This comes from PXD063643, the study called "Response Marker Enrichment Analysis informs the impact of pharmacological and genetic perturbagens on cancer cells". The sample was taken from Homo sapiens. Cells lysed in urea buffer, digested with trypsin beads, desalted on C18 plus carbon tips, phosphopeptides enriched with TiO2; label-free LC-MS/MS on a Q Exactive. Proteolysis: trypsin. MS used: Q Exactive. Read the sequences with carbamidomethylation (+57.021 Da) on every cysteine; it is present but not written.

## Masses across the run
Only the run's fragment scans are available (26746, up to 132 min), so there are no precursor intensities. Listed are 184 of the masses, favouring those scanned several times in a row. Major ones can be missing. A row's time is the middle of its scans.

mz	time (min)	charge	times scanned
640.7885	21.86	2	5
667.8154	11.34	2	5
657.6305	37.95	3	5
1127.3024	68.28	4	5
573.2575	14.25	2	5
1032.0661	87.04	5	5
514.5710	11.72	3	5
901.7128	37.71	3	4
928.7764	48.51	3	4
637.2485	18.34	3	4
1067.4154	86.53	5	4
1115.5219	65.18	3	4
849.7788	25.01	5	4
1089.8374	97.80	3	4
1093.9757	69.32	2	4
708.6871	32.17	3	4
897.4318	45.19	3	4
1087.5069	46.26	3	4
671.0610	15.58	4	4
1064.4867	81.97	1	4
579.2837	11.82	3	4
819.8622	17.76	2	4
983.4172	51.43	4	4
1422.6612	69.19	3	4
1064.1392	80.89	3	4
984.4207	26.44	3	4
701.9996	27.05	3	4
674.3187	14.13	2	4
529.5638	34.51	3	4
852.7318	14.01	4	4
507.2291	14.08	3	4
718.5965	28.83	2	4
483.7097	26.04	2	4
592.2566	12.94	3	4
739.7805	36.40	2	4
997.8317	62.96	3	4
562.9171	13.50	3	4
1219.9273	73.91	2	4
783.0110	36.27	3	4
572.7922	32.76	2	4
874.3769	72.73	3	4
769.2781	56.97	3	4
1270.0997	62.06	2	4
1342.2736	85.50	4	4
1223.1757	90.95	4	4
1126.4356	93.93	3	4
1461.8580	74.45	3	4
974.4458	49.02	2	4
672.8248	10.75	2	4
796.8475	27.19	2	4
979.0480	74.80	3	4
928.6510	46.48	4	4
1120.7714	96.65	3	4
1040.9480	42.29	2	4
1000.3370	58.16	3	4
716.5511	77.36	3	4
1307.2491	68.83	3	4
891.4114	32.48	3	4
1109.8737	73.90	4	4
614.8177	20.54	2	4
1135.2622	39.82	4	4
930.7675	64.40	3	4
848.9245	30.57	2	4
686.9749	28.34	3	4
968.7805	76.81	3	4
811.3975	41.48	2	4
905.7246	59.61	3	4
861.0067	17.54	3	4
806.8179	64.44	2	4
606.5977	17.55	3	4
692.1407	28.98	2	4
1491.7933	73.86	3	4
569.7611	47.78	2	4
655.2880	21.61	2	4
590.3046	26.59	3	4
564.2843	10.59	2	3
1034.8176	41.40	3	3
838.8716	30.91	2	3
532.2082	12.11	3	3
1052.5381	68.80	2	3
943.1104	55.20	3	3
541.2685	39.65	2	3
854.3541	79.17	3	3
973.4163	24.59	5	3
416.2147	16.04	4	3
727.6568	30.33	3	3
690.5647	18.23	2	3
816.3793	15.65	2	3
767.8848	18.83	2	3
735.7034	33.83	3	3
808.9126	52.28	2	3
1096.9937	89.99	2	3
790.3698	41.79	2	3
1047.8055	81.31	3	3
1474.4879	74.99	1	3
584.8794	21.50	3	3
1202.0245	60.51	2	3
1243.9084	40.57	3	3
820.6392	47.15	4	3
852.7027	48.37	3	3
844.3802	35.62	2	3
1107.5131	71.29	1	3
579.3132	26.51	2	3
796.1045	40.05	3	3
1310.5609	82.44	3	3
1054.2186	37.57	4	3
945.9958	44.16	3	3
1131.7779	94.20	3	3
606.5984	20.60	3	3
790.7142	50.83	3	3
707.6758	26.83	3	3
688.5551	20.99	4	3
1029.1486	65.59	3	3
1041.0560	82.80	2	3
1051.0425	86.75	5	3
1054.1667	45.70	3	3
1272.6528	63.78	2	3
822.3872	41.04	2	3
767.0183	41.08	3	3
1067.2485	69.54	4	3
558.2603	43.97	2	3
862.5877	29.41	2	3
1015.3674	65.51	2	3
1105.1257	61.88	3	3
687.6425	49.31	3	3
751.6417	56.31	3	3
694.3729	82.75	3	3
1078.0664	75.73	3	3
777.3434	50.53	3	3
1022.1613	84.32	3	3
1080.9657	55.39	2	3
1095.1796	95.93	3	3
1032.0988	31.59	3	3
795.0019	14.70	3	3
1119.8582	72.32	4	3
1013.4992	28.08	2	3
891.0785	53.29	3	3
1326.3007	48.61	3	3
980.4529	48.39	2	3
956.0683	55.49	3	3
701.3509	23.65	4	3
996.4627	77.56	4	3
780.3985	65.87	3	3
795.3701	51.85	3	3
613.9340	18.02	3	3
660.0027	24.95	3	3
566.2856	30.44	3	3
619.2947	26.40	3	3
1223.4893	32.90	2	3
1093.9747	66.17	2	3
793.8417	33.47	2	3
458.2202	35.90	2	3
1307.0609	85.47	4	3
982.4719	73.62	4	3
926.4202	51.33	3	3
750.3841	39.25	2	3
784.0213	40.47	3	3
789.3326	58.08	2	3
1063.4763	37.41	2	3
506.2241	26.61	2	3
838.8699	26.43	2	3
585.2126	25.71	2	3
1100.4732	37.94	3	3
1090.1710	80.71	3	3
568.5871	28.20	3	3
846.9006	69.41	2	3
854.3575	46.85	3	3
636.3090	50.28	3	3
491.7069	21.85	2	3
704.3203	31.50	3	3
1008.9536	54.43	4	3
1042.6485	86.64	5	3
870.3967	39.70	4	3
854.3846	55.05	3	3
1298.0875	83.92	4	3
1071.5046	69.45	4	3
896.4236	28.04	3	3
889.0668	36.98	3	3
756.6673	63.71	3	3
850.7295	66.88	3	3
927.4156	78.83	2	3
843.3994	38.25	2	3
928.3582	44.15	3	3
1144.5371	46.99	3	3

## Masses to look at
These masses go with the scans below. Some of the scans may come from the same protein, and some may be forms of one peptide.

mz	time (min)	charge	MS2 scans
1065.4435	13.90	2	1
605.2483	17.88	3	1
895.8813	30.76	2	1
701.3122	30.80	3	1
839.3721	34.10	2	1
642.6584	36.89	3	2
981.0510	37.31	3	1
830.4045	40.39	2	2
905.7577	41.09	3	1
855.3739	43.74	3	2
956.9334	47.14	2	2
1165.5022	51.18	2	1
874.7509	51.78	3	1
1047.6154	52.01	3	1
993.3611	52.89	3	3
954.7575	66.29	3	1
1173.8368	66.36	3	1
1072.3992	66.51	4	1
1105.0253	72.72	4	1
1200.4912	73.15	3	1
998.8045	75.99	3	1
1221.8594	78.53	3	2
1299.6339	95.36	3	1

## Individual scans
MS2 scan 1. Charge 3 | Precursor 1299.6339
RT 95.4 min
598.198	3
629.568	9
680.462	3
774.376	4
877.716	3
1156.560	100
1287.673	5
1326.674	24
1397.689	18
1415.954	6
Top hit: ASVLSQMSFASQSMPTIPALALS[Phospho]VAGIPGLDEANTSPR via the M+2 peak
Conf.: very low, 15%
Other candidates: ASVLSQMSFASQS[Phospho]MPTIPALALSVAGIPGLDEANTSPR via the M+2 peak (very low, 10%); ASVLSQMSFASQSMPT[Phospho]IPALALSVAGIPGLDEANTSPR via the M+2 peak (very low, 10%); ASVLS[Phospho]QMSFASQSMPTIPALALSVAGIPGLDEANTSPR via the M+2 peak (very low, 5%); other (low, 60%)
Protein: Dedicator of cytokinesis protein 2 (DOCK2, Q92608), if the peptide is right
Peak identities for the first candidate:
598.198	3 none
629.568	9 none
680.462	3 none
774.376	4 y7
877.716	3 none
1156.560	100 y11
1287.673	5 none
1326.674	24 y13
1397.689	18 y14
1415.954	6 none

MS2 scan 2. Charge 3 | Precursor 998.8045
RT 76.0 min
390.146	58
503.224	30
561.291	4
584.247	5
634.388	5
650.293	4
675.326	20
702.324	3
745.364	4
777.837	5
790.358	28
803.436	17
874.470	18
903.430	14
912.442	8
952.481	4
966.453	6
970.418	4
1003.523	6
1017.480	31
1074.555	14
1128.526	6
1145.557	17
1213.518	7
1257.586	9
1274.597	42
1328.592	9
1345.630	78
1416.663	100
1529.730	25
Top hit: [Carbamyl]-SCVLFNCAALASQIAAEQNLDNDEGLK
Conf.: high, 85%
Other candidates: other (very low, 15%)
Protein: Programmed cell death 6-interacting protein (PDCD6IP, Q8WUM4)
Peak identities:
390.146	58 b3
503.224	30 b4
561.291	4 y5
584.247	5 none
634.388	5 none
650.293	4 b5
675.326	20 y6
702.324	3 none
745.364	4 none
777.837	5 none
790.358	28 y7
803.436	17 none
874.470	18 none
903.430	14 y8
912.442	8 none
952.481	4 none
966.453	6 none
970.418	4 none
1003.523	6 none
1017.480	31 y9
1074.555	14 none
1128.526	6 y10-NH3
1145.557	17 y10
1213.518	7 none
1257.586	9 none
1274.597	42 y11
1328.592	9 y12-NH3
1345.630	78 y12
1416.663	100 y13
1529.730	25 y14

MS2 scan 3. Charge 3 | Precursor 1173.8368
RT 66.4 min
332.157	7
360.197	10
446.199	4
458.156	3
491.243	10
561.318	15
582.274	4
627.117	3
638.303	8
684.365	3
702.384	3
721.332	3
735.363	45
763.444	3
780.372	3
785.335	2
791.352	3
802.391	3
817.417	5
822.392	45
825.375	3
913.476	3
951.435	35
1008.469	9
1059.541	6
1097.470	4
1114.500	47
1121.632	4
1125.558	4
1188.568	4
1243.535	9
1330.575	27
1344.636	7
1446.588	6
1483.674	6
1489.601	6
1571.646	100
Top hit: EKPSFIDLETFNAGSDVGS[Phospho]DSEYESPFMGGAR
Conf.: moderate, 80%
Other candidates: other (very low, 20%)
Protein: Zinc transporter ZIP3 (SLC39A3, Q9BRY0), if the peptide is right
Peak identities:
332.157	7 none
360.197	10 y4
446.199	4 none
458.156	3 none
491.243	10 y5
561.318	15 none
582.274	4 none
627.117	3 none
638.303	8 y6
684.365	3 b6-H2O
702.384	3 b6
721.332	3 none
735.363	45 y7
763.444	3 none
780.372	3 none
785.335	2 none
791.352	3 none
802.391	3 none
817.417	5 b7
822.392	45 y8
825.375	3 none
913.476	3 b8-NH3
951.435	35 y9
1008.469	9 none
1059.541	6 b9
1097.470	4 y10-NH3
1114.500	47 y10
1121.632	4 none
1125.558	4 none
1188.568	4 none
1243.535	9 y11
1330.575	27 y12
1344.636	7 none
1446.588	6 none
1483.674	6 none
1489.601	6 none
1571.646	100 y15-H3PO4

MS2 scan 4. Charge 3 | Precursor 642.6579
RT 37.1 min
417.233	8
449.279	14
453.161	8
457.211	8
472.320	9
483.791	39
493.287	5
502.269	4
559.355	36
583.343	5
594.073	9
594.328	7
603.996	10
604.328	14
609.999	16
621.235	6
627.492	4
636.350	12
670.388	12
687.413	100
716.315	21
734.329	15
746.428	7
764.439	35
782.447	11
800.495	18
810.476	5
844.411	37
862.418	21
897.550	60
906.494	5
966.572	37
Top hit: ERS[Phospho]PALKS[Phospho]PLQSVVVR
Conf.: very high, 99%
Other candidates: -
Protein: Thyroid hormone receptor-associated protein 3 (THRAP3, Q9Y2W1)
Peak identities:
417.233	8 none
449.279	14 y8++
453.161	8 none
457.211	8 none
472.320	9 y4
483.791	39 y9-H3PO4++
493.287	5 none
502.269	4 none
559.355	36 y5
583.343	5 none
594.073	9 none
594.328	7 none
603.996	10 none
604.328	14 none
609.999	16 prec-H3PO4+++
621.235	6 b5
627.492	4 none
636.350	12 b6-H3PO4
670.388	12 y6-NH3
687.413	100 y6
716.315	21 b6-H2O
734.329	15 b6
746.428	7 none
764.439	35 b7-H3PO4
782.447	11 none
800.495	18 y7
810.476	5 none
844.411	37 b7-H2O
862.418	21 b7
897.550	60 y8
906.494	5 none
966.572	37 y9-H3PO4

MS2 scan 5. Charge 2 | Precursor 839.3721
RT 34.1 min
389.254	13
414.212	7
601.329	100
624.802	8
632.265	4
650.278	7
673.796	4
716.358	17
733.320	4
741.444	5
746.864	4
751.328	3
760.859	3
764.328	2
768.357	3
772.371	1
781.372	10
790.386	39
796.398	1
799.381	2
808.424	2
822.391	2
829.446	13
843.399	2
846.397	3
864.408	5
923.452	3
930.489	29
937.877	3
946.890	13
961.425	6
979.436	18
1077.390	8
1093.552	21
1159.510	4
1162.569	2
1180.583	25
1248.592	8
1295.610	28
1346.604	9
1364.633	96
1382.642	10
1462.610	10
Top hit: SKS[Phospho]DSYTLDPDTLR
Conf.: high, 85%
Other candidates: S[Phospho]KSDSYTLDPDTLR (very low, 15%)
Protein: E3 ubiquitin-protein ligase MYCBP2 (MYCBP2, O75592)
Peak identities for the first candidate:
389.254	13 y3
414.212	7 none
601.329	100 y5
624.802	8 none
632.265	4 none
650.278	7 b6-H3PO4
673.796	4 none
716.358	17 y6
733.320	4 none
741.444	5 none
746.864	4 y13-H3PO4++
751.328	3 b7-H3PO4
760.859	3 none
764.328	2 none
768.357	3 none
772.371	1 none
781.372	10 none
790.386	39 prec-H3PO4++
796.398	1 none
799.381	2 none
808.424	2 none
822.391	2 none
829.446	13 y7
843.399	2 none
846.397	3 none
864.408	5 b8-H3PO4
923.452	3 none
930.489	29 y8
937.877	3 none
946.890	13 none
961.425	6 none
979.436	18 b9-H3PO4
1077.390	8 none
1093.552	21 y9
1159.510	4 none
1162.569	2 y10-H2O
1180.583	25 y10
1248.592	8 none
1295.610	28 y11
1346.604	9 none
1364.633	96 y12-H3PO4
1382.642	10 none
1462.610	10 y12

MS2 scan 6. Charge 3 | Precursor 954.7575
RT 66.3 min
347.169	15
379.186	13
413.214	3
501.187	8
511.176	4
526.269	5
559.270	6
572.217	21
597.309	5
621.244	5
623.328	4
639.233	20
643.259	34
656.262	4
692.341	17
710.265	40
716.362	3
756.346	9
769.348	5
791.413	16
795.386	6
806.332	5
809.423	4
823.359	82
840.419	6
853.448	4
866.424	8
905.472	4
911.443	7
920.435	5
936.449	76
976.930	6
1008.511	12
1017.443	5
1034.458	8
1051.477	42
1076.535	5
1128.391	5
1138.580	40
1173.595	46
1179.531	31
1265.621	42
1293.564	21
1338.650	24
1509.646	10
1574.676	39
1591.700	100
Top hit: HEDEQALLDQNSQT[Phospho]PPPSPFSVQAF
Conf.: low, 50%
Other candidates: HEDEQALLDQNS[Phospho]QTPPPSPFSVQAF (very low, 35%)
Protein: E3 ubiquitin-protein ligase MYCBP2 (MYCBP2, O75592)
Peak identities for the first candidate:
347.169	15 y3-H2O
379.186	13 none
413.214	3 none
501.187	8 none
511.176	4 b4
526.269	5 int(PPSPF)
559.270	6 none
572.217	21 none
597.309	5 none
621.244	5 none
623.328	4 none
639.233	20 b5
643.259	34 none
656.262	4 none
692.341	17 none
710.265	40 b6
716.362	3 none
756.346	9 none
769.348	5 none
791.413	16 none
795.386	6 none
806.332	5 b7-NH3
809.423	4 none
823.359	82 b7
840.419	6 none
853.448	4 none
866.424	8 none
905.472	4 none
911.443	7 none
920.435	5 none
936.449	76 b8
976.930	6 none
1008.511	12 none
1017.443	5 none
1034.458	8 b9-NH3
1051.477	42 b9
1076.535	5 y10
1128.391	5 none
1138.580	40 none
1173.595	46 y11
1179.531	31 b10
1265.621	42 none
1293.564	21 b11
1338.650	24 none
1509.646	10 none
1574.676	39 none
1591.700	100 b14-H3PO4

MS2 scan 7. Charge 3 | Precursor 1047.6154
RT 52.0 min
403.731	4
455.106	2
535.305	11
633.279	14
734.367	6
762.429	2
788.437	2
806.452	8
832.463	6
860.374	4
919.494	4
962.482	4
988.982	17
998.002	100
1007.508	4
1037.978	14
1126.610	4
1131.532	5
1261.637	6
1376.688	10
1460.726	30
Top hit: KKMFVTATLVVIYFTVFIQGITVGPLVR
Conf.: low, 60%
Other candidates: other (low, 40%)
Protein: Sodium/hydrogen exchanger 4 (SLC9A4, Q6AI14), if the peptide is right
Peak identities:
403.731	4 b7++
455.106	2 none
535.305	11 b4
633.279	14 none
734.367	6 none
762.429	2 none
788.437	2 b7-H2O
806.452	8 b7
832.463	6 none
860.374	4 none
919.494	4 none
962.482	4 none
988.982	17 none
998.002	100 none
1007.508	4 none
1037.978	14 none
1126.610	4 none
1131.532	5 none
1261.637	6 none
1376.688	10 none
1460.726	30 none

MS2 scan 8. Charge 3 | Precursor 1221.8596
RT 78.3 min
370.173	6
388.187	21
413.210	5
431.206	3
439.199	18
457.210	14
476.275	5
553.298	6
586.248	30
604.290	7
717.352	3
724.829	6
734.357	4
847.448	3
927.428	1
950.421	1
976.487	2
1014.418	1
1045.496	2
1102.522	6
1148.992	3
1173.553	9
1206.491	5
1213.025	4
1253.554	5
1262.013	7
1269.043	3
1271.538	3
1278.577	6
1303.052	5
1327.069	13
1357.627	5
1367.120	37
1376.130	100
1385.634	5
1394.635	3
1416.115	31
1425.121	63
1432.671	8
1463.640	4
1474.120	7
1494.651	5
Top hit: [Acetyl]-MITSELPVLQDS[Phospho]TNETTAHSDAGS[Phospho]ELEETEVK
Conf.: very low, 30%
Other candidates: [Acetyl]-MITSELPVLQDSTNETT[Phospho]AHSDAGS[Phospho]ELEETEVK (very low, 15%); [Acetyl]-MITSELPVLQDSTNETTAHS[Phospho]DAGS[Phospho]ELEETEVK (very low, 15%); [Acetyl]-MITSELPVLQDSTNET[Phospho]TAHSDAGS[Phospho]ELEETEVK (very low, 15%); other (very low, 25%)
Protein: Cohesin subunit SA-1 (STAG1, Q8WVM7), if the peptide is right
Peak identities for the first candidate:
370.173	6 none
388.187	21 b3
413.210	5 none
431.206	3 none
439.199	18 none
457.210	14 b4-H2O
476.275	5 y4
553.298	6 int(PVLQD)
586.248	30 b5-H2O
604.290	7 none
717.352	3 b6
724.829	6 none
734.357	4 y6
847.448	3 y7
927.428	1 none
950.421	1 none
976.487	2 y8
1014.418	1 none
1045.496	2 y9-H3PO4
1102.522	6 y10-H3PO4
1148.992	3 y21-H3PO4++
1173.553	9 y11-H3PO4
1206.491	5 y22-H3PO4++
1213.025	4 none
1253.554	5 y11-H2O
1262.013	7 none
1269.043	3 none
1271.538	3 y11
1278.577	6 none
1303.052	5 none
1327.069	13 y24-H3PO4++
1357.627	5 none
1367.120	37 none
1376.130	100 none
1385.634	5 none
1394.635	3 none
1416.115	31 none
1425.121	63 y26-H3PO4++
1432.671	8 none
1463.640	4 none
1474.120	7 y26++
1494.651	5 none

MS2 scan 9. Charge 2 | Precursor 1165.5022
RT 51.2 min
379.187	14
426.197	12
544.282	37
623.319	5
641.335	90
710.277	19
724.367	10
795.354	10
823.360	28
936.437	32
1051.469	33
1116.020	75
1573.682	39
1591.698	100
Top hit: HEDEQALLDQNSQT[Phospho]PPPSPF
Conf.: low, 60%
Other candidates: HEDEQALLDQNS[Phospho]QTPPPSPF (very low, 30%)
Protein: E3 ubiquitin-protein ligase MYCBP2 (MYCBP2, O75592)
Peak identities for the first candidate:
379.187	14 none
426.197	12 none
544.282	37 y5
623.319	5 y6-H2O
641.335	90 y6
710.277	19 b6
724.367	10 y7-H3PO4
795.354	10 none
823.360	28 b7
936.437	32 b8
1051.469	33 b9
1116.020	75 none
1573.682	39 none
1591.698	100 b14-H3PO4

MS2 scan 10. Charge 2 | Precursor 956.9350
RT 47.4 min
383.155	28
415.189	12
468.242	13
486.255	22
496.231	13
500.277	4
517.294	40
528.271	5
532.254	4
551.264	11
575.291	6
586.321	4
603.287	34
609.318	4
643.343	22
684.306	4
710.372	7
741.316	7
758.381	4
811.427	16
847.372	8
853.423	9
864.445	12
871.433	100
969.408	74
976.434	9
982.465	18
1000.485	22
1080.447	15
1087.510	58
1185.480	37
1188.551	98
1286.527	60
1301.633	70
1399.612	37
Top hit: EVDGLLTSEPMGS[Phospho]PVSSK
Conf.: high, 90%
Other candidates: -
Protein: Ataxin-2-like protein (ATXN2L, Q8WWM7)
Peak identities:
383.155	28 b4-H2O
415.189	12 none
468.242	13 none
486.255	22 none
496.231	13 none
500.277	4 none
517.294	40 y5
528.271	5 none
532.254	4 none
551.264	11 none
575.291	6 none
586.321	4 y6-H3PO4
603.287	34 none
609.318	4 b6-H2O
643.343	22 y7-H3PO4
684.306	4 none
710.372	7 b7-H2O
741.316	7 y7
758.381	4 none
811.427	16 none
847.372	8 none
853.423	9 none
864.445	12 none
871.433	100 y9-H3PO4
969.408	74 y9
976.434	9 none
982.465	18 none
1000.485	22 none
1080.447	15 y10-H2O
1087.510	58 y11-H3PO4
1185.480	37 y11
1188.551	98 y12-H3PO4
1286.527	60 y12
1301.633	70 y13-H3PO4
1399.612	37 y13

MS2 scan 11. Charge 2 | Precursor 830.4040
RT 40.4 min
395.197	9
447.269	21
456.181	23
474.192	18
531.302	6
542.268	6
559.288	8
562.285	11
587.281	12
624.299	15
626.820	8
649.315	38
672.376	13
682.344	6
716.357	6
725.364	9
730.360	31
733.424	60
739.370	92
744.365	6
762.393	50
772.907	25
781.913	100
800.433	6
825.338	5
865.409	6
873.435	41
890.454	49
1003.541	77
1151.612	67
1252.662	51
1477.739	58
Top hit: LS[Phospho]QTFLQLSDGDKK
Conf.: low, 55%
Other candidates: LSQT[Phospho]FLQLSDGDKK (very low, 35%)
Protein: Dedicator of cytokinesis protein 2 (DOCK2, Q92608)
Peak identities for the first candidate:
395.197	9 none
447.269	21 none
456.181	23 none
474.192	18 none
531.302	6 none
542.268	6 none
559.288	8 b5-H3PO4
562.285	11 y5
587.281	12 none
624.299	15 none
626.820	8 none
649.315	38 y6
672.376	13 b6-H3PO4
682.344	6 none
716.357	6 none
725.364	9 none
730.360	31 none
733.424	60 none
739.370	92 none
744.365	6 none
762.393	50 y7
772.907	25 none
781.913	100 none
800.433	6 b7-H3PO4
825.338	5 none
865.409	6 none
873.435	41 y8-NH3
890.454	49 y8
1003.541	77 y9
1151.612	67 none
1252.662	51 none
1477.739	58 none

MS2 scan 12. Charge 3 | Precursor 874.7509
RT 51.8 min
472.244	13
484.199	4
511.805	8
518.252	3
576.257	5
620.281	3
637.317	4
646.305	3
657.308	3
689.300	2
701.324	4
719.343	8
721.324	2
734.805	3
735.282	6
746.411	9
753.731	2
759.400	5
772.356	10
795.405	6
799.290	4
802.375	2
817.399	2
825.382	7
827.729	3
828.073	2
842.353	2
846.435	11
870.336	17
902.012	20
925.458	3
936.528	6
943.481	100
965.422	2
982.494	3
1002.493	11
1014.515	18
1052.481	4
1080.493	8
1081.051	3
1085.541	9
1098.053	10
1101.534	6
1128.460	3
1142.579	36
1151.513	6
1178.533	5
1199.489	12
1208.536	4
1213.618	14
Top hit: SLEPPPGS[Phospho]PGEAPLAGAAPSLQDEVR
Conf.: moderate, 80%
Other candidates: S[Phospho]LEPPPGSPGEAPLAGAAPSLQDEVR (very low, 10%)
Protein: Coiled-coil domain-containing protein 88B (CCDC88B, A6NC98)
Peak identities for the first candidate:
472.244	13 y8++
484.199	4 none
511.805	8 none
518.252	3 y4
576.257	5 none
620.281	3 none
637.317	4 none
646.305	3 y5
657.308	3 none
689.300	2 none
701.324	4 none
719.343	8 none
721.324	2 none
734.805	3 none
735.282	6 none
746.411	9 none
753.731	2 none
759.400	5 y6
772.356	10 none
795.405	6 none
799.290	4 none
802.375	2 none
817.399	2 none
825.382	7 none
827.729	3 none
828.073	2 none
842.353	2 none
846.435	11 y7
870.336	17 none
902.012	20 none
925.458	3 y8-H2O
936.528	6 none
943.481	100 y8
965.422	2 none
982.494	3 none
1002.493	11 none
1014.515	18 y9
1052.481	4 none
1080.493	8 none
1081.051	3 none
1085.541	9 y10
1098.053	10 y23-H3PO4++
1101.534	6 b12-H3PO4
1128.460	3 b11
1142.579	36 y11
1151.513	6 none
1178.533	5 none
1199.489	12 b12
1208.536	4 none
1213.618	14 y12

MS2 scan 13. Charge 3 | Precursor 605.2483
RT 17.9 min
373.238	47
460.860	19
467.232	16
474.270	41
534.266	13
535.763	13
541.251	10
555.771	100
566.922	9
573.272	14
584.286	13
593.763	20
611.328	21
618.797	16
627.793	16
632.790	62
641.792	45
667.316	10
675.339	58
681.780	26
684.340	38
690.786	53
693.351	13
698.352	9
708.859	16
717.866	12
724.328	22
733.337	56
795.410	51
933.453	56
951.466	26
Top hit: SYIS[Phospho]PHSS[Phospho]PSHTPTR
Conf.: moderate, 75%
Other candidates: SYIS[Phospho]PHS[Phospho]SPSHTPTR (very low, 10%); S[Phospho]YISPHSS[Phospho]PSHTPTR (very low, 10%)
Protein: Autophagy-related protein 2 homolog B (ATG2B, Q96BY7)
Peak identities for the first candidate:
373.238	47 none
460.860	19 none
467.232	16 none
474.270	41 y4
534.266	13 none
535.763	13 none
541.251	10 none
555.771	100 none
566.922	9 none
573.272	14 none
584.286	13 none
593.763	20 y10++
611.328	21 y5
618.797	16 none
627.793	16 none
632.790	62 none
641.792	45 none
667.316	10 b6-H3PO4
675.339	58 none
681.780	26 none
684.340	38 none
690.786	53 none
693.351	13 none
698.352	9 y6
708.859	16 none
717.866	12 none
724.328	22 none
733.337	56 y13-H3PO4++
795.410	51 y7
933.453	56 none
951.466	26 y9-H3PO4

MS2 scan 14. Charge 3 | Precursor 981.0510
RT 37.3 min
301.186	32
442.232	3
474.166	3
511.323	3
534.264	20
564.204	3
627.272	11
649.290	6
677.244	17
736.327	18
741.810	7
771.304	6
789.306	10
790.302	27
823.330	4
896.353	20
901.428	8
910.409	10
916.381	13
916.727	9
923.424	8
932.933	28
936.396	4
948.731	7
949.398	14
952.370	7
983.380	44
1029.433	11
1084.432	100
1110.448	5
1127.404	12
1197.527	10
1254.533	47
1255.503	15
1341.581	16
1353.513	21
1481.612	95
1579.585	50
Top hit: ASDSM[Oxidation]DSLYS[Phospho]GQSSSSGITSCSDGTSNR via the M+1 peak
Conf.: very low, 15%
Other candidates: ASDSM[Oxidation]DSLY[Phospho]SGQSSSSGITSCSDGTSNR via the M+1 peak (very low, 15%); ASDSM[Oxidation]DSLYSGQS[Phospho]SSSGITSCSDGTSNR via the M+1 peak (very low, 15%); ASDSM[Oxidation]DS[Phospho]LYSGQSSSSGITSCSDGTSNR via the M+1 peak (very low, 10%); other (low, 45%)
Protein: SAM domain-containing protein SAMSN-1 (SAMSN1, Q9NSI8), if the peptide is right
Peak identities for the first candidate:
301.186	32 none
442.232	3 none
474.166	3 none
511.323	3 none
534.264	20 y5
564.204	3 none
627.272	11 none
649.290	6 y6
677.244	17 none
736.327	18 y7
741.810	7 none
771.304	6 none
789.306	10 none
790.302	27 none
823.330	4 b8
896.353	20 y8
901.428	8 none
910.409	10 none
916.381	13 none
916.727	9 none
923.424	8 none
932.933	28 none
936.396	4 none
948.731	7 none
949.398	14 none
952.370	7 none
983.380	44 y9
1029.433	11 none
1084.432	100 y10
1110.448	5 none
1127.404	12 none
1197.527	10 y11
1254.533	47 y12
1255.503	15 none
1341.581	16 y13
1353.513	21 none
1481.612	95 none
1579.585	50 none

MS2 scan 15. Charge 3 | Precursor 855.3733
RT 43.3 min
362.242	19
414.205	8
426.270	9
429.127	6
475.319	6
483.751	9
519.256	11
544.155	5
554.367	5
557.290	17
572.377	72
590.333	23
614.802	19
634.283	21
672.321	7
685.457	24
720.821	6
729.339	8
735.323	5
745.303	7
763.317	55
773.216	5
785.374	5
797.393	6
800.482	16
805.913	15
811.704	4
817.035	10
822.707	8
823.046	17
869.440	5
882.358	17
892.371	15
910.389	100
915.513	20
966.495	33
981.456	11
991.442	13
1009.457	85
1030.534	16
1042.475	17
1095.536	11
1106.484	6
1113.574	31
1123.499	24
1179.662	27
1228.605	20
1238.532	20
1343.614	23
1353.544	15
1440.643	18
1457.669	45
Top hit: KGGEFDEFVNDDT[Phospho]DDDLPISKK
Conf.: very high, 99%
Other candidates: -
Protein: RNA polymerase-associated protein CTR9 homolog (CTR9, Q6PD62)
Peak identities:
362.242	19 y3
414.205	8 none
426.270	9 int(PISK)
429.127	6 none
475.319	6 y4
483.751	9 none
519.256	11 b5
544.155	5 none
554.367	5 y5-H2O
557.290	17 y10-H3PO4++
572.377	72 y5
590.333	23 none
614.802	19 y11-H3PO4++
634.283	21 b6
672.321	7 y12-H3PO4++
685.457	24 y6
720.821	6 none
729.339	8 y13-H3PO4++
735.323	5 a7
745.303	7 b7-H2O
763.317	55 b7
773.216	5 none
785.374	5 none
797.393	6 none
800.482	16 y7
805.913	15 none
811.704	4 none
817.035	10 none
822.707	8 prec-H3PO4+++
823.046	17 prec-H3PO4+++ 13C
869.440	5 none
882.358	17 none
892.371	15 b8-H2O
910.389	100 b8
915.513	20 y8
966.495	33 none
981.456	11 a9
991.442	13 b9-H2O
1009.457	85 b9
1030.534	16 y9
1042.475	17 none
1095.536	11 none
1106.484	6 b10-NH3
1113.574	31 y10-H3PO4
1123.499	24 b10
1179.662	27 none
1228.605	20 y11-H3PO4
1238.532	20 b11
1343.614	23 y12-H3PO4
1353.544	15 b12
1440.643	18 none
1457.669	45 y13-H3PO4

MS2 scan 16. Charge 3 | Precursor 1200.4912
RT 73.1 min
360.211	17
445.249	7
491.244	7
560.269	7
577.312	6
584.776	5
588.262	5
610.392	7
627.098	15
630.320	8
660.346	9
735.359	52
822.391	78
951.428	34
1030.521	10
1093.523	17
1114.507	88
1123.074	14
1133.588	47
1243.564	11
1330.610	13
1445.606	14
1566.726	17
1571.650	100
Top hit: EKPS[Phospho]FIDLETFNAGSDVGS[Phospho]DSEYESPFMGGAR
Conf.: low, 50%
Other candidates: EKPSFIDLETFNAGS[Phospho]DVGS[Phospho]DSEYESPFMGGAR (very low, 20%); EKPSFIDLET[Phospho]FNAGSDVGS[Phospho]DSEYESPFMGGAR (very low, 15%); other (very low, 15%)
Protein: Zinc transporter ZIP3 (SLC39A3, Q9BRY0)
Peak identities for the first candidate:
360.211	17 none
445.249	7 none
491.244	7 y5
560.269	7 none
577.312	6 none
584.776	5 none
588.262	5 none
610.392	7 none
627.098	15 none
630.320	8 none
660.346	9 none
735.359	52 y7
822.391	78 y8
951.428	34 y9
1030.521	10 none
1093.523	17 none
1114.507	88 y10
1123.074	14 none
1133.588	47 none
1243.564	11 y11
1330.610	13 none
1445.606	14 y13
1566.726	17 none
1571.650	100 y15-H3PO4

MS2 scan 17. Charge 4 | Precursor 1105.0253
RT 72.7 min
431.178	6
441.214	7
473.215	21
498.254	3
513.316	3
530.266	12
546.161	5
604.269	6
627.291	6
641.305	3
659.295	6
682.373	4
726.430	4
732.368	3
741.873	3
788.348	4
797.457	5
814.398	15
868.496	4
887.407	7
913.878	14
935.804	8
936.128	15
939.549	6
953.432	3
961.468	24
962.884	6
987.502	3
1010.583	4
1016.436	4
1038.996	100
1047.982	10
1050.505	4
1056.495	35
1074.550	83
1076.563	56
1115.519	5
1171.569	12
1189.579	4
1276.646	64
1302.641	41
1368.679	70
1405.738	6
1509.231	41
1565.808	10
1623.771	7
Top hit: KELENAEFIPMPDS[Phospho]PSPLSAAFSESEKDTLPYEELQGLK
Conf.: moderate, 75%
Other candidates: KELENAEFIPMPDSPS[Phospho]PLSAAFSESEKDTLPYEELQGLK (very low, 15%)
Protein: Serine/threonine-protein kinase Nek9 (NEK9, Q8TD19)
Peak identities for the first candidate:
431.178	6 none
441.214	7 none
473.215	21 none
498.254	3 none
513.316	3 none
530.266	12 y9-NH3++
546.161	5 none
604.269	6 none
627.291	6 none
641.305	3 none
659.295	6 none
682.373	4 none
726.430	4 none
732.368	3 none
741.873	3 none
788.348	4 none
797.457	5 none
814.398	15 b7
868.496	4 none
887.407	7 none
913.878	14 none
935.804	8 none
936.128	15 none
939.549	6 none
953.432	3 none
961.468	24 b8
962.884	6 none
987.502	3 none
1010.583	4 none
1016.436	4 none
1038.996	100 none
1047.982	10 none
1050.505	4 none
1056.495	35 none
1074.550	83 b9
1076.563	56 y9
1115.519	5 none
1171.569	12 y21++
1189.579	4 none
1276.646	64 y23++
1302.641	41 b11
1368.679	70 y25++
1405.738	6 y12
1509.231	41 y28-H3PO4++
1565.808	10 none
1623.771	7 y29++

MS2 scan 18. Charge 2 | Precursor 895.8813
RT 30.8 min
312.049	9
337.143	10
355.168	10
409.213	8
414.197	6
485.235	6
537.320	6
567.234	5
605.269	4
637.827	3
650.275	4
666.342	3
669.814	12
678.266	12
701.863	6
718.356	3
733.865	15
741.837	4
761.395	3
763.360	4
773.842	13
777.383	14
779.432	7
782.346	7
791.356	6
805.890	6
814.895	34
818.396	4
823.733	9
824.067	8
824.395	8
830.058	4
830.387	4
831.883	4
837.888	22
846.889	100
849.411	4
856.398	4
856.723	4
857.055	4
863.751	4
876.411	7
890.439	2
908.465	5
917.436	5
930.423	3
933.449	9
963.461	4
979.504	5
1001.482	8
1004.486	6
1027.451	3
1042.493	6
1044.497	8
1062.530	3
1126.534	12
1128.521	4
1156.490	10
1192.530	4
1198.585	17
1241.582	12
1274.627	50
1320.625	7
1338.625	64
Top hit: [Acetyl]-S[Phospho]DKPDM[Oxidation]AEIEKFDK
Conf.: very high, 99%
Other candidates: -
Protein: Thymosin beta-4 (TMSB4X, P62328)
Peak identities:
312.049	9 none
337.143	10 none
355.168	10 b3-H3PO4
409.213	8 y3
414.197	6 none
485.235	6 none
537.320	6 none
567.234	5 b5-H3PO4
605.269	4 none
637.827	3 none
650.275	4 none
666.342	3 y5
669.814	12 y11++
678.266	12 none
701.863	6 y12-CH4SO++
718.356	3 none
733.865	15 y12++
741.837	4 none
761.395	3 none
763.360	4 none
773.842	13 b13-H3PO4++
777.383	14 none
779.432	7 y6
782.346	7 none
791.356	6 none
805.890	6 none
814.895	34 none
818.396	4 none
823.733	9 none
824.067	8 none
824.395	8 none
830.058	4 none
830.387	4 none
831.883	4 none
837.888	22 none
846.889	100 prec-H3PO4++
849.411	4 none
856.398	4 none
856.723	4 none
857.055	4 none
863.751	4 none
876.411	7 none
890.439	2 none
908.465	5 y7
917.436	5 none
930.423	3 none
933.449	9 none
963.461	4 none
979.504	5 y8
1001.482	8 none
1004.486	6 none
1027.451	3 b9-H3PO4
1042.493	6 none
1044.497	8 none
1062.530	3 none
1126.534	12 y9
1128.521	4 none
1156.490	10 b10-H3PO4
1192.530	4 none
1198.585	17 none
1241.582	12 y10
1274.627	50 y11-CH4SO
1320.625	7 y11-H2O
1338.625	64 y11

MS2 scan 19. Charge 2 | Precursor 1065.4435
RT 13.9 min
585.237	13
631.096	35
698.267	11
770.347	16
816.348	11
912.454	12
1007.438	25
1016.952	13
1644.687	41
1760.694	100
Top hit: AQAVSEEEEEEEGKSSS[Phospho]PK
Conf.: very low, 35%
Other candidates: AQAVSEEEEEEEGKSS[Phospho]SPK (very low, 10%); AQAVSEEEEEEEGKS[Phospho]SSPK (very low, 10%); other (low, 45%)
Protein: ATP-dependent RNA helicase DDX24 (DDX24, Q9GZR7), if the peptide is right
Peak identities for the first candidate:
585.237	13 y5
631.096	35 none
698.267	11 none
770.347	16 y7
816.348	11 none
912.454	12 none
1007.438	25 none
1016.952	13 none
1644.687	41 none
1760.694	100 y15

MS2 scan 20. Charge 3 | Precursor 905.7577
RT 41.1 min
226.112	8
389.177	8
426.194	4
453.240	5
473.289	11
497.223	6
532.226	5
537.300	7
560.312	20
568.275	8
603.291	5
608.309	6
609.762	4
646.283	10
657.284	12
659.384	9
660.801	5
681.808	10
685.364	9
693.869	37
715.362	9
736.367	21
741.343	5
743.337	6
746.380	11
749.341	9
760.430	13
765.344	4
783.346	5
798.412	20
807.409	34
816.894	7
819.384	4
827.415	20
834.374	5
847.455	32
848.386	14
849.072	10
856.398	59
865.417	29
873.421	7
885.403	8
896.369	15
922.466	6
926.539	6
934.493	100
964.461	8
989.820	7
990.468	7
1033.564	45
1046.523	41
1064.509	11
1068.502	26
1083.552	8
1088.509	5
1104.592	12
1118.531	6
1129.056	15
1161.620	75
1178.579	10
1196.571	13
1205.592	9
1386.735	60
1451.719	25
Top hit: S[Phospho]SSLSAANTSQTNPQGAVSSTVSGLQR
Conf.: very low, 25%
Other candidates: SSSLSAANTS[Phospho]QTNPQGAVSSTVSGLQR (very low, 15%); SSSLS[Phospho]AANTSQTNPQGAVSSTVSGLQR (very low, 15%); SSS[Phospho]LSAANTSQTNPQGAVSSTVSGLQR (very low, 10%); other (very low, 35%)
Protein: Rho guanine nucleotide exchange factor 6 (ARHGEF6, Q15052), if the peptide is right
Peak identities for the first candidate:
226.112	8 none
389.177	8 none
426.194	4 none
453.240	5 none
473.289	11 y4
497.223	6 none
532.226	5 none
537.300	7 none
560.312	20 y5
568.275	8 none
603.291	5 none
608.309	6 none
609.762	4 none
646.283	10 none
657.284	12 none
659.384	9 y6
660.801	5 none
681.808	10 none
685.364	9 y14-NH3++
693.869	37 y14++
715.362	9 none
736.367	21 none
741.343	5 none
743.337	6 none
746.380	11 none
749.341	9 none
760.430	13 y7
765.344	4 none
783.346	5 none
798.412	20 none
807.409	34 none
816.894	7 none
819.384	4 none
827.415	20 none
834.374	5 none
847.455	32 y8
848.386	14 none
849.072	10 none
856.398	59 none
865.417	29 none
873.421	7 none
885.403	8 none
896.369	15 none
922.466	6 none
926.539	6 none
934.493	100 y9
964.461	8 none
989.820	7 none
990.468	7 none
1033.564	45 y10
1046.523	41 none
1064.509	11 none
1068.502	26 none
1083.552	8 none
1088.509	5 none
1104.592	12 y11
1118.531	6 none
1129.056	15 none
1161.620	75 y12
1178.579	10 y24-H2O++
1196.571	13 none
1205.592	9 none
1386.735	60 y14
1451.719	25 none

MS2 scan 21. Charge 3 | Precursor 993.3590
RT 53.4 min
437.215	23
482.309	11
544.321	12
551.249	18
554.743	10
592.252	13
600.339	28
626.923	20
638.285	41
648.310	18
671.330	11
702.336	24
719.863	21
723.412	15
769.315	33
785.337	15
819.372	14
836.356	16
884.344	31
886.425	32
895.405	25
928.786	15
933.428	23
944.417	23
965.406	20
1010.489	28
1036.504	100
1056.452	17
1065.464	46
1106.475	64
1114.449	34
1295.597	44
Top hit: no reliable match

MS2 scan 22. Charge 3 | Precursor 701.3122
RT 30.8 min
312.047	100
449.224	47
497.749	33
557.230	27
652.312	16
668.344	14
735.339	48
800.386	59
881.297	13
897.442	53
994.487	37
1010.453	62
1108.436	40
Top hit: SREDS[Phospho]PELNPPPGIEDNR
Conf.: moderate, 70%
Other candidates: S[Phospho]REDSPELNPPPGIEDNR (very low, 15%)
Protein: Histone-lysine N-methyltransferase 2A (KMT2A, Q03164)
Peak identities for the first candidate:
312.047	100 none
449.224	47 y8++
497.749	33 y9++
557.230	27 b5-H3PO4
652.312	16 none
668.344	14 none
735.339	48 none
800.386	59 y7
881.297	13 b7
897.442	53 y8
994.487	37 y9
1010.453	62 b9-H3PO4
1108.436	40 b9

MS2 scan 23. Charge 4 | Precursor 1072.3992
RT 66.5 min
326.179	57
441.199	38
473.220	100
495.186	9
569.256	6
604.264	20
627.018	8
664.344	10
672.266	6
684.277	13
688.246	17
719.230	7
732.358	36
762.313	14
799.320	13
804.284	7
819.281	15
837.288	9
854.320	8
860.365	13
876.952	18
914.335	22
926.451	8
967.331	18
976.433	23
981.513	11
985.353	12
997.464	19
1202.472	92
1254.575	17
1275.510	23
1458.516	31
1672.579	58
Top hit: FSEMMNNMGGDEDVDLPEVDGADDDSQDS[Phospho]DDEKMPDLE
Conf.: moderate, 80%
Other candidates: FSEMMNNMGGDEDVDLPEVDGADDDS[Phospho]QDSDDEKMPDLE (very low, 10%)
Protein: Prostaglandin E synthase 3 (PTGES3, Q15185)
Peak identities for the first candidate:
326.179	57 none
441.199	38 int(PEVD)
473.220	100 y4
495.186	9 b4
569.256	6 int(PEVDGA)
604.264	20 y5
627.018	8 none
664.344	10 none
672.266	6 none
684.277	13 none
688.246	17 none
719.230	7 none
732.358	36 y6
762.313	14 none
799.320	13 none
804.284	7 none
819.281	15 none
837.288	9 b7-NH3
854.320	8 b7
860.365	13 none
876.952	18 none
914.335	22 none
926.451	8 none
967.331	18 y16++
976.433	23 y8
981.513	11 none
985.353	12 b8
997.464	19 none
1202.472	92 y22-H3PO4++
1254.575	17 none
1275.510	23 y11-H3PO4
1458.516	31 b13
1672.579	58 b15

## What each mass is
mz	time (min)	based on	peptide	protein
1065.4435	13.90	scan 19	AQAVSEEEEEEEGKSSS[Phospho]PK (only a guess)	DDX24, if the peptide is right
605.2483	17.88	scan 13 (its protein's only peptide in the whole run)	SYIS[Phospho]PHSS[Phospho]PSHTPTR (site uncertain)	ATG2B (rests on one peptide)
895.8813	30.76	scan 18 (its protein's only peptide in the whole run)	[Acetyl]-S[Phospho]DKPDM[Oxidation]AEIEKFDK	TMSB4X (rests on one peptide)
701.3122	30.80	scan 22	SREDS[Phospho]PELNPPPGIEDNR (site uncertain)	KMT2A
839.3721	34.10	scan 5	SKS[Phospho]DSYTLDPDTLR (site uncertain)	MYCBP2
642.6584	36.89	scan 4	ERS[Phospho]PALKS[Phospho]PLQSVVVR	THRAP3
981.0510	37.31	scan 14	ASDSM[Oxidation]DSLYS[Phospho]GQSSSSGITSCSDGTSNR via the M+1 peak (only a guess)	SAMSN1, if the peptide is right
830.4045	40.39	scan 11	LS[Phospho]QTFLQLSDGDKK (site uncertain)	DOCK2
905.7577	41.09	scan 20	S[Phospho]SSLSAANTSQTNPQGAVSSTVSGLQR (only a guess)	ARHGEF6, if the peptide is right
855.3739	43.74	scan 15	KGGEFDEFVNDDT[Phospho]DDDLPISKK	CTR9
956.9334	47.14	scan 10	EVDGLLTSEPMGS[Phospho]PVSSK	ATXN2L
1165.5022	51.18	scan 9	HEDEQALLDQNSQT[Phospho]PPPSPF (site uncertain)	MYCBP2
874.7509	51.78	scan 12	SLEPPPGS[Phospho]PGEAPLAGAAPSLQDEVR (site uncertain)	CCDC88B
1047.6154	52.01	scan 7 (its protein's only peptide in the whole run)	KKMFVTATLVVIYFTVFIQGITVGPLVR (uncertain)	SLC9A4, if the peptide is right (rests on one peptide)
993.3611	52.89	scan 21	unlabelled	-
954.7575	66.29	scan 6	HEDEQALLDQNSQT[Phospho]PPPSPFSVQAF (site uncertain)	MYCBP2
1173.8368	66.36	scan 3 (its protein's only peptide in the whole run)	EKPSFIDLETFNAGSDVGS[Phospho]DSEYESPFMGGAR (uncertain)	SLC39A3, if the peptide is right (rests on one peptide)
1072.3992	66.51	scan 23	FSEMMNNMGGDEDVDLPEVDGADDDSQDS[Phospho]DDEKMPDLE (site uncertain)	PTGES3
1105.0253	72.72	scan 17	KELENAEFIPMPDS[Phospho]PSPLSAAFSESEKDTLPYEELQGLK (site uncertain)	NEK9
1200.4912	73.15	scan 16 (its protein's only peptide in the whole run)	EKPS[Phospho]FIDLETFNAGSDVGS[Phospho]DSEYESPFMGGAR (site uncertain)	SLC39A3 (rests on one peptide)
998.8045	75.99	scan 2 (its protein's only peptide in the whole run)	[Carbamyl]-SCVLFNCAALASQIAAEQNLDNDEGLK	PDCD6IP (rests on one peptide)
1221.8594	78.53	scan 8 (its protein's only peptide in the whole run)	[Acetyl]-MITSELPVLQDS[Phospho]TNETTAHSDAGS[Phospho]ELEETEVK (only a guess)	STAG1, if the peptide is right (rests on one peptide)
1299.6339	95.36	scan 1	ASVLSQMSFASQSMPTIPALALS[Phospho]VAGIPGLDEANTSPR via the M+2 peak (only a guess)	DOCK2, if the peptide is right

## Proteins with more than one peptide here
- Scans 5, 6 and 9: 3 peptides of E3 ubiquitin-protein ligase MYCBP2 (MYCBP2, O75592). These scans cover residues 2670-2694 and 2869-2882 of its 4678 residues.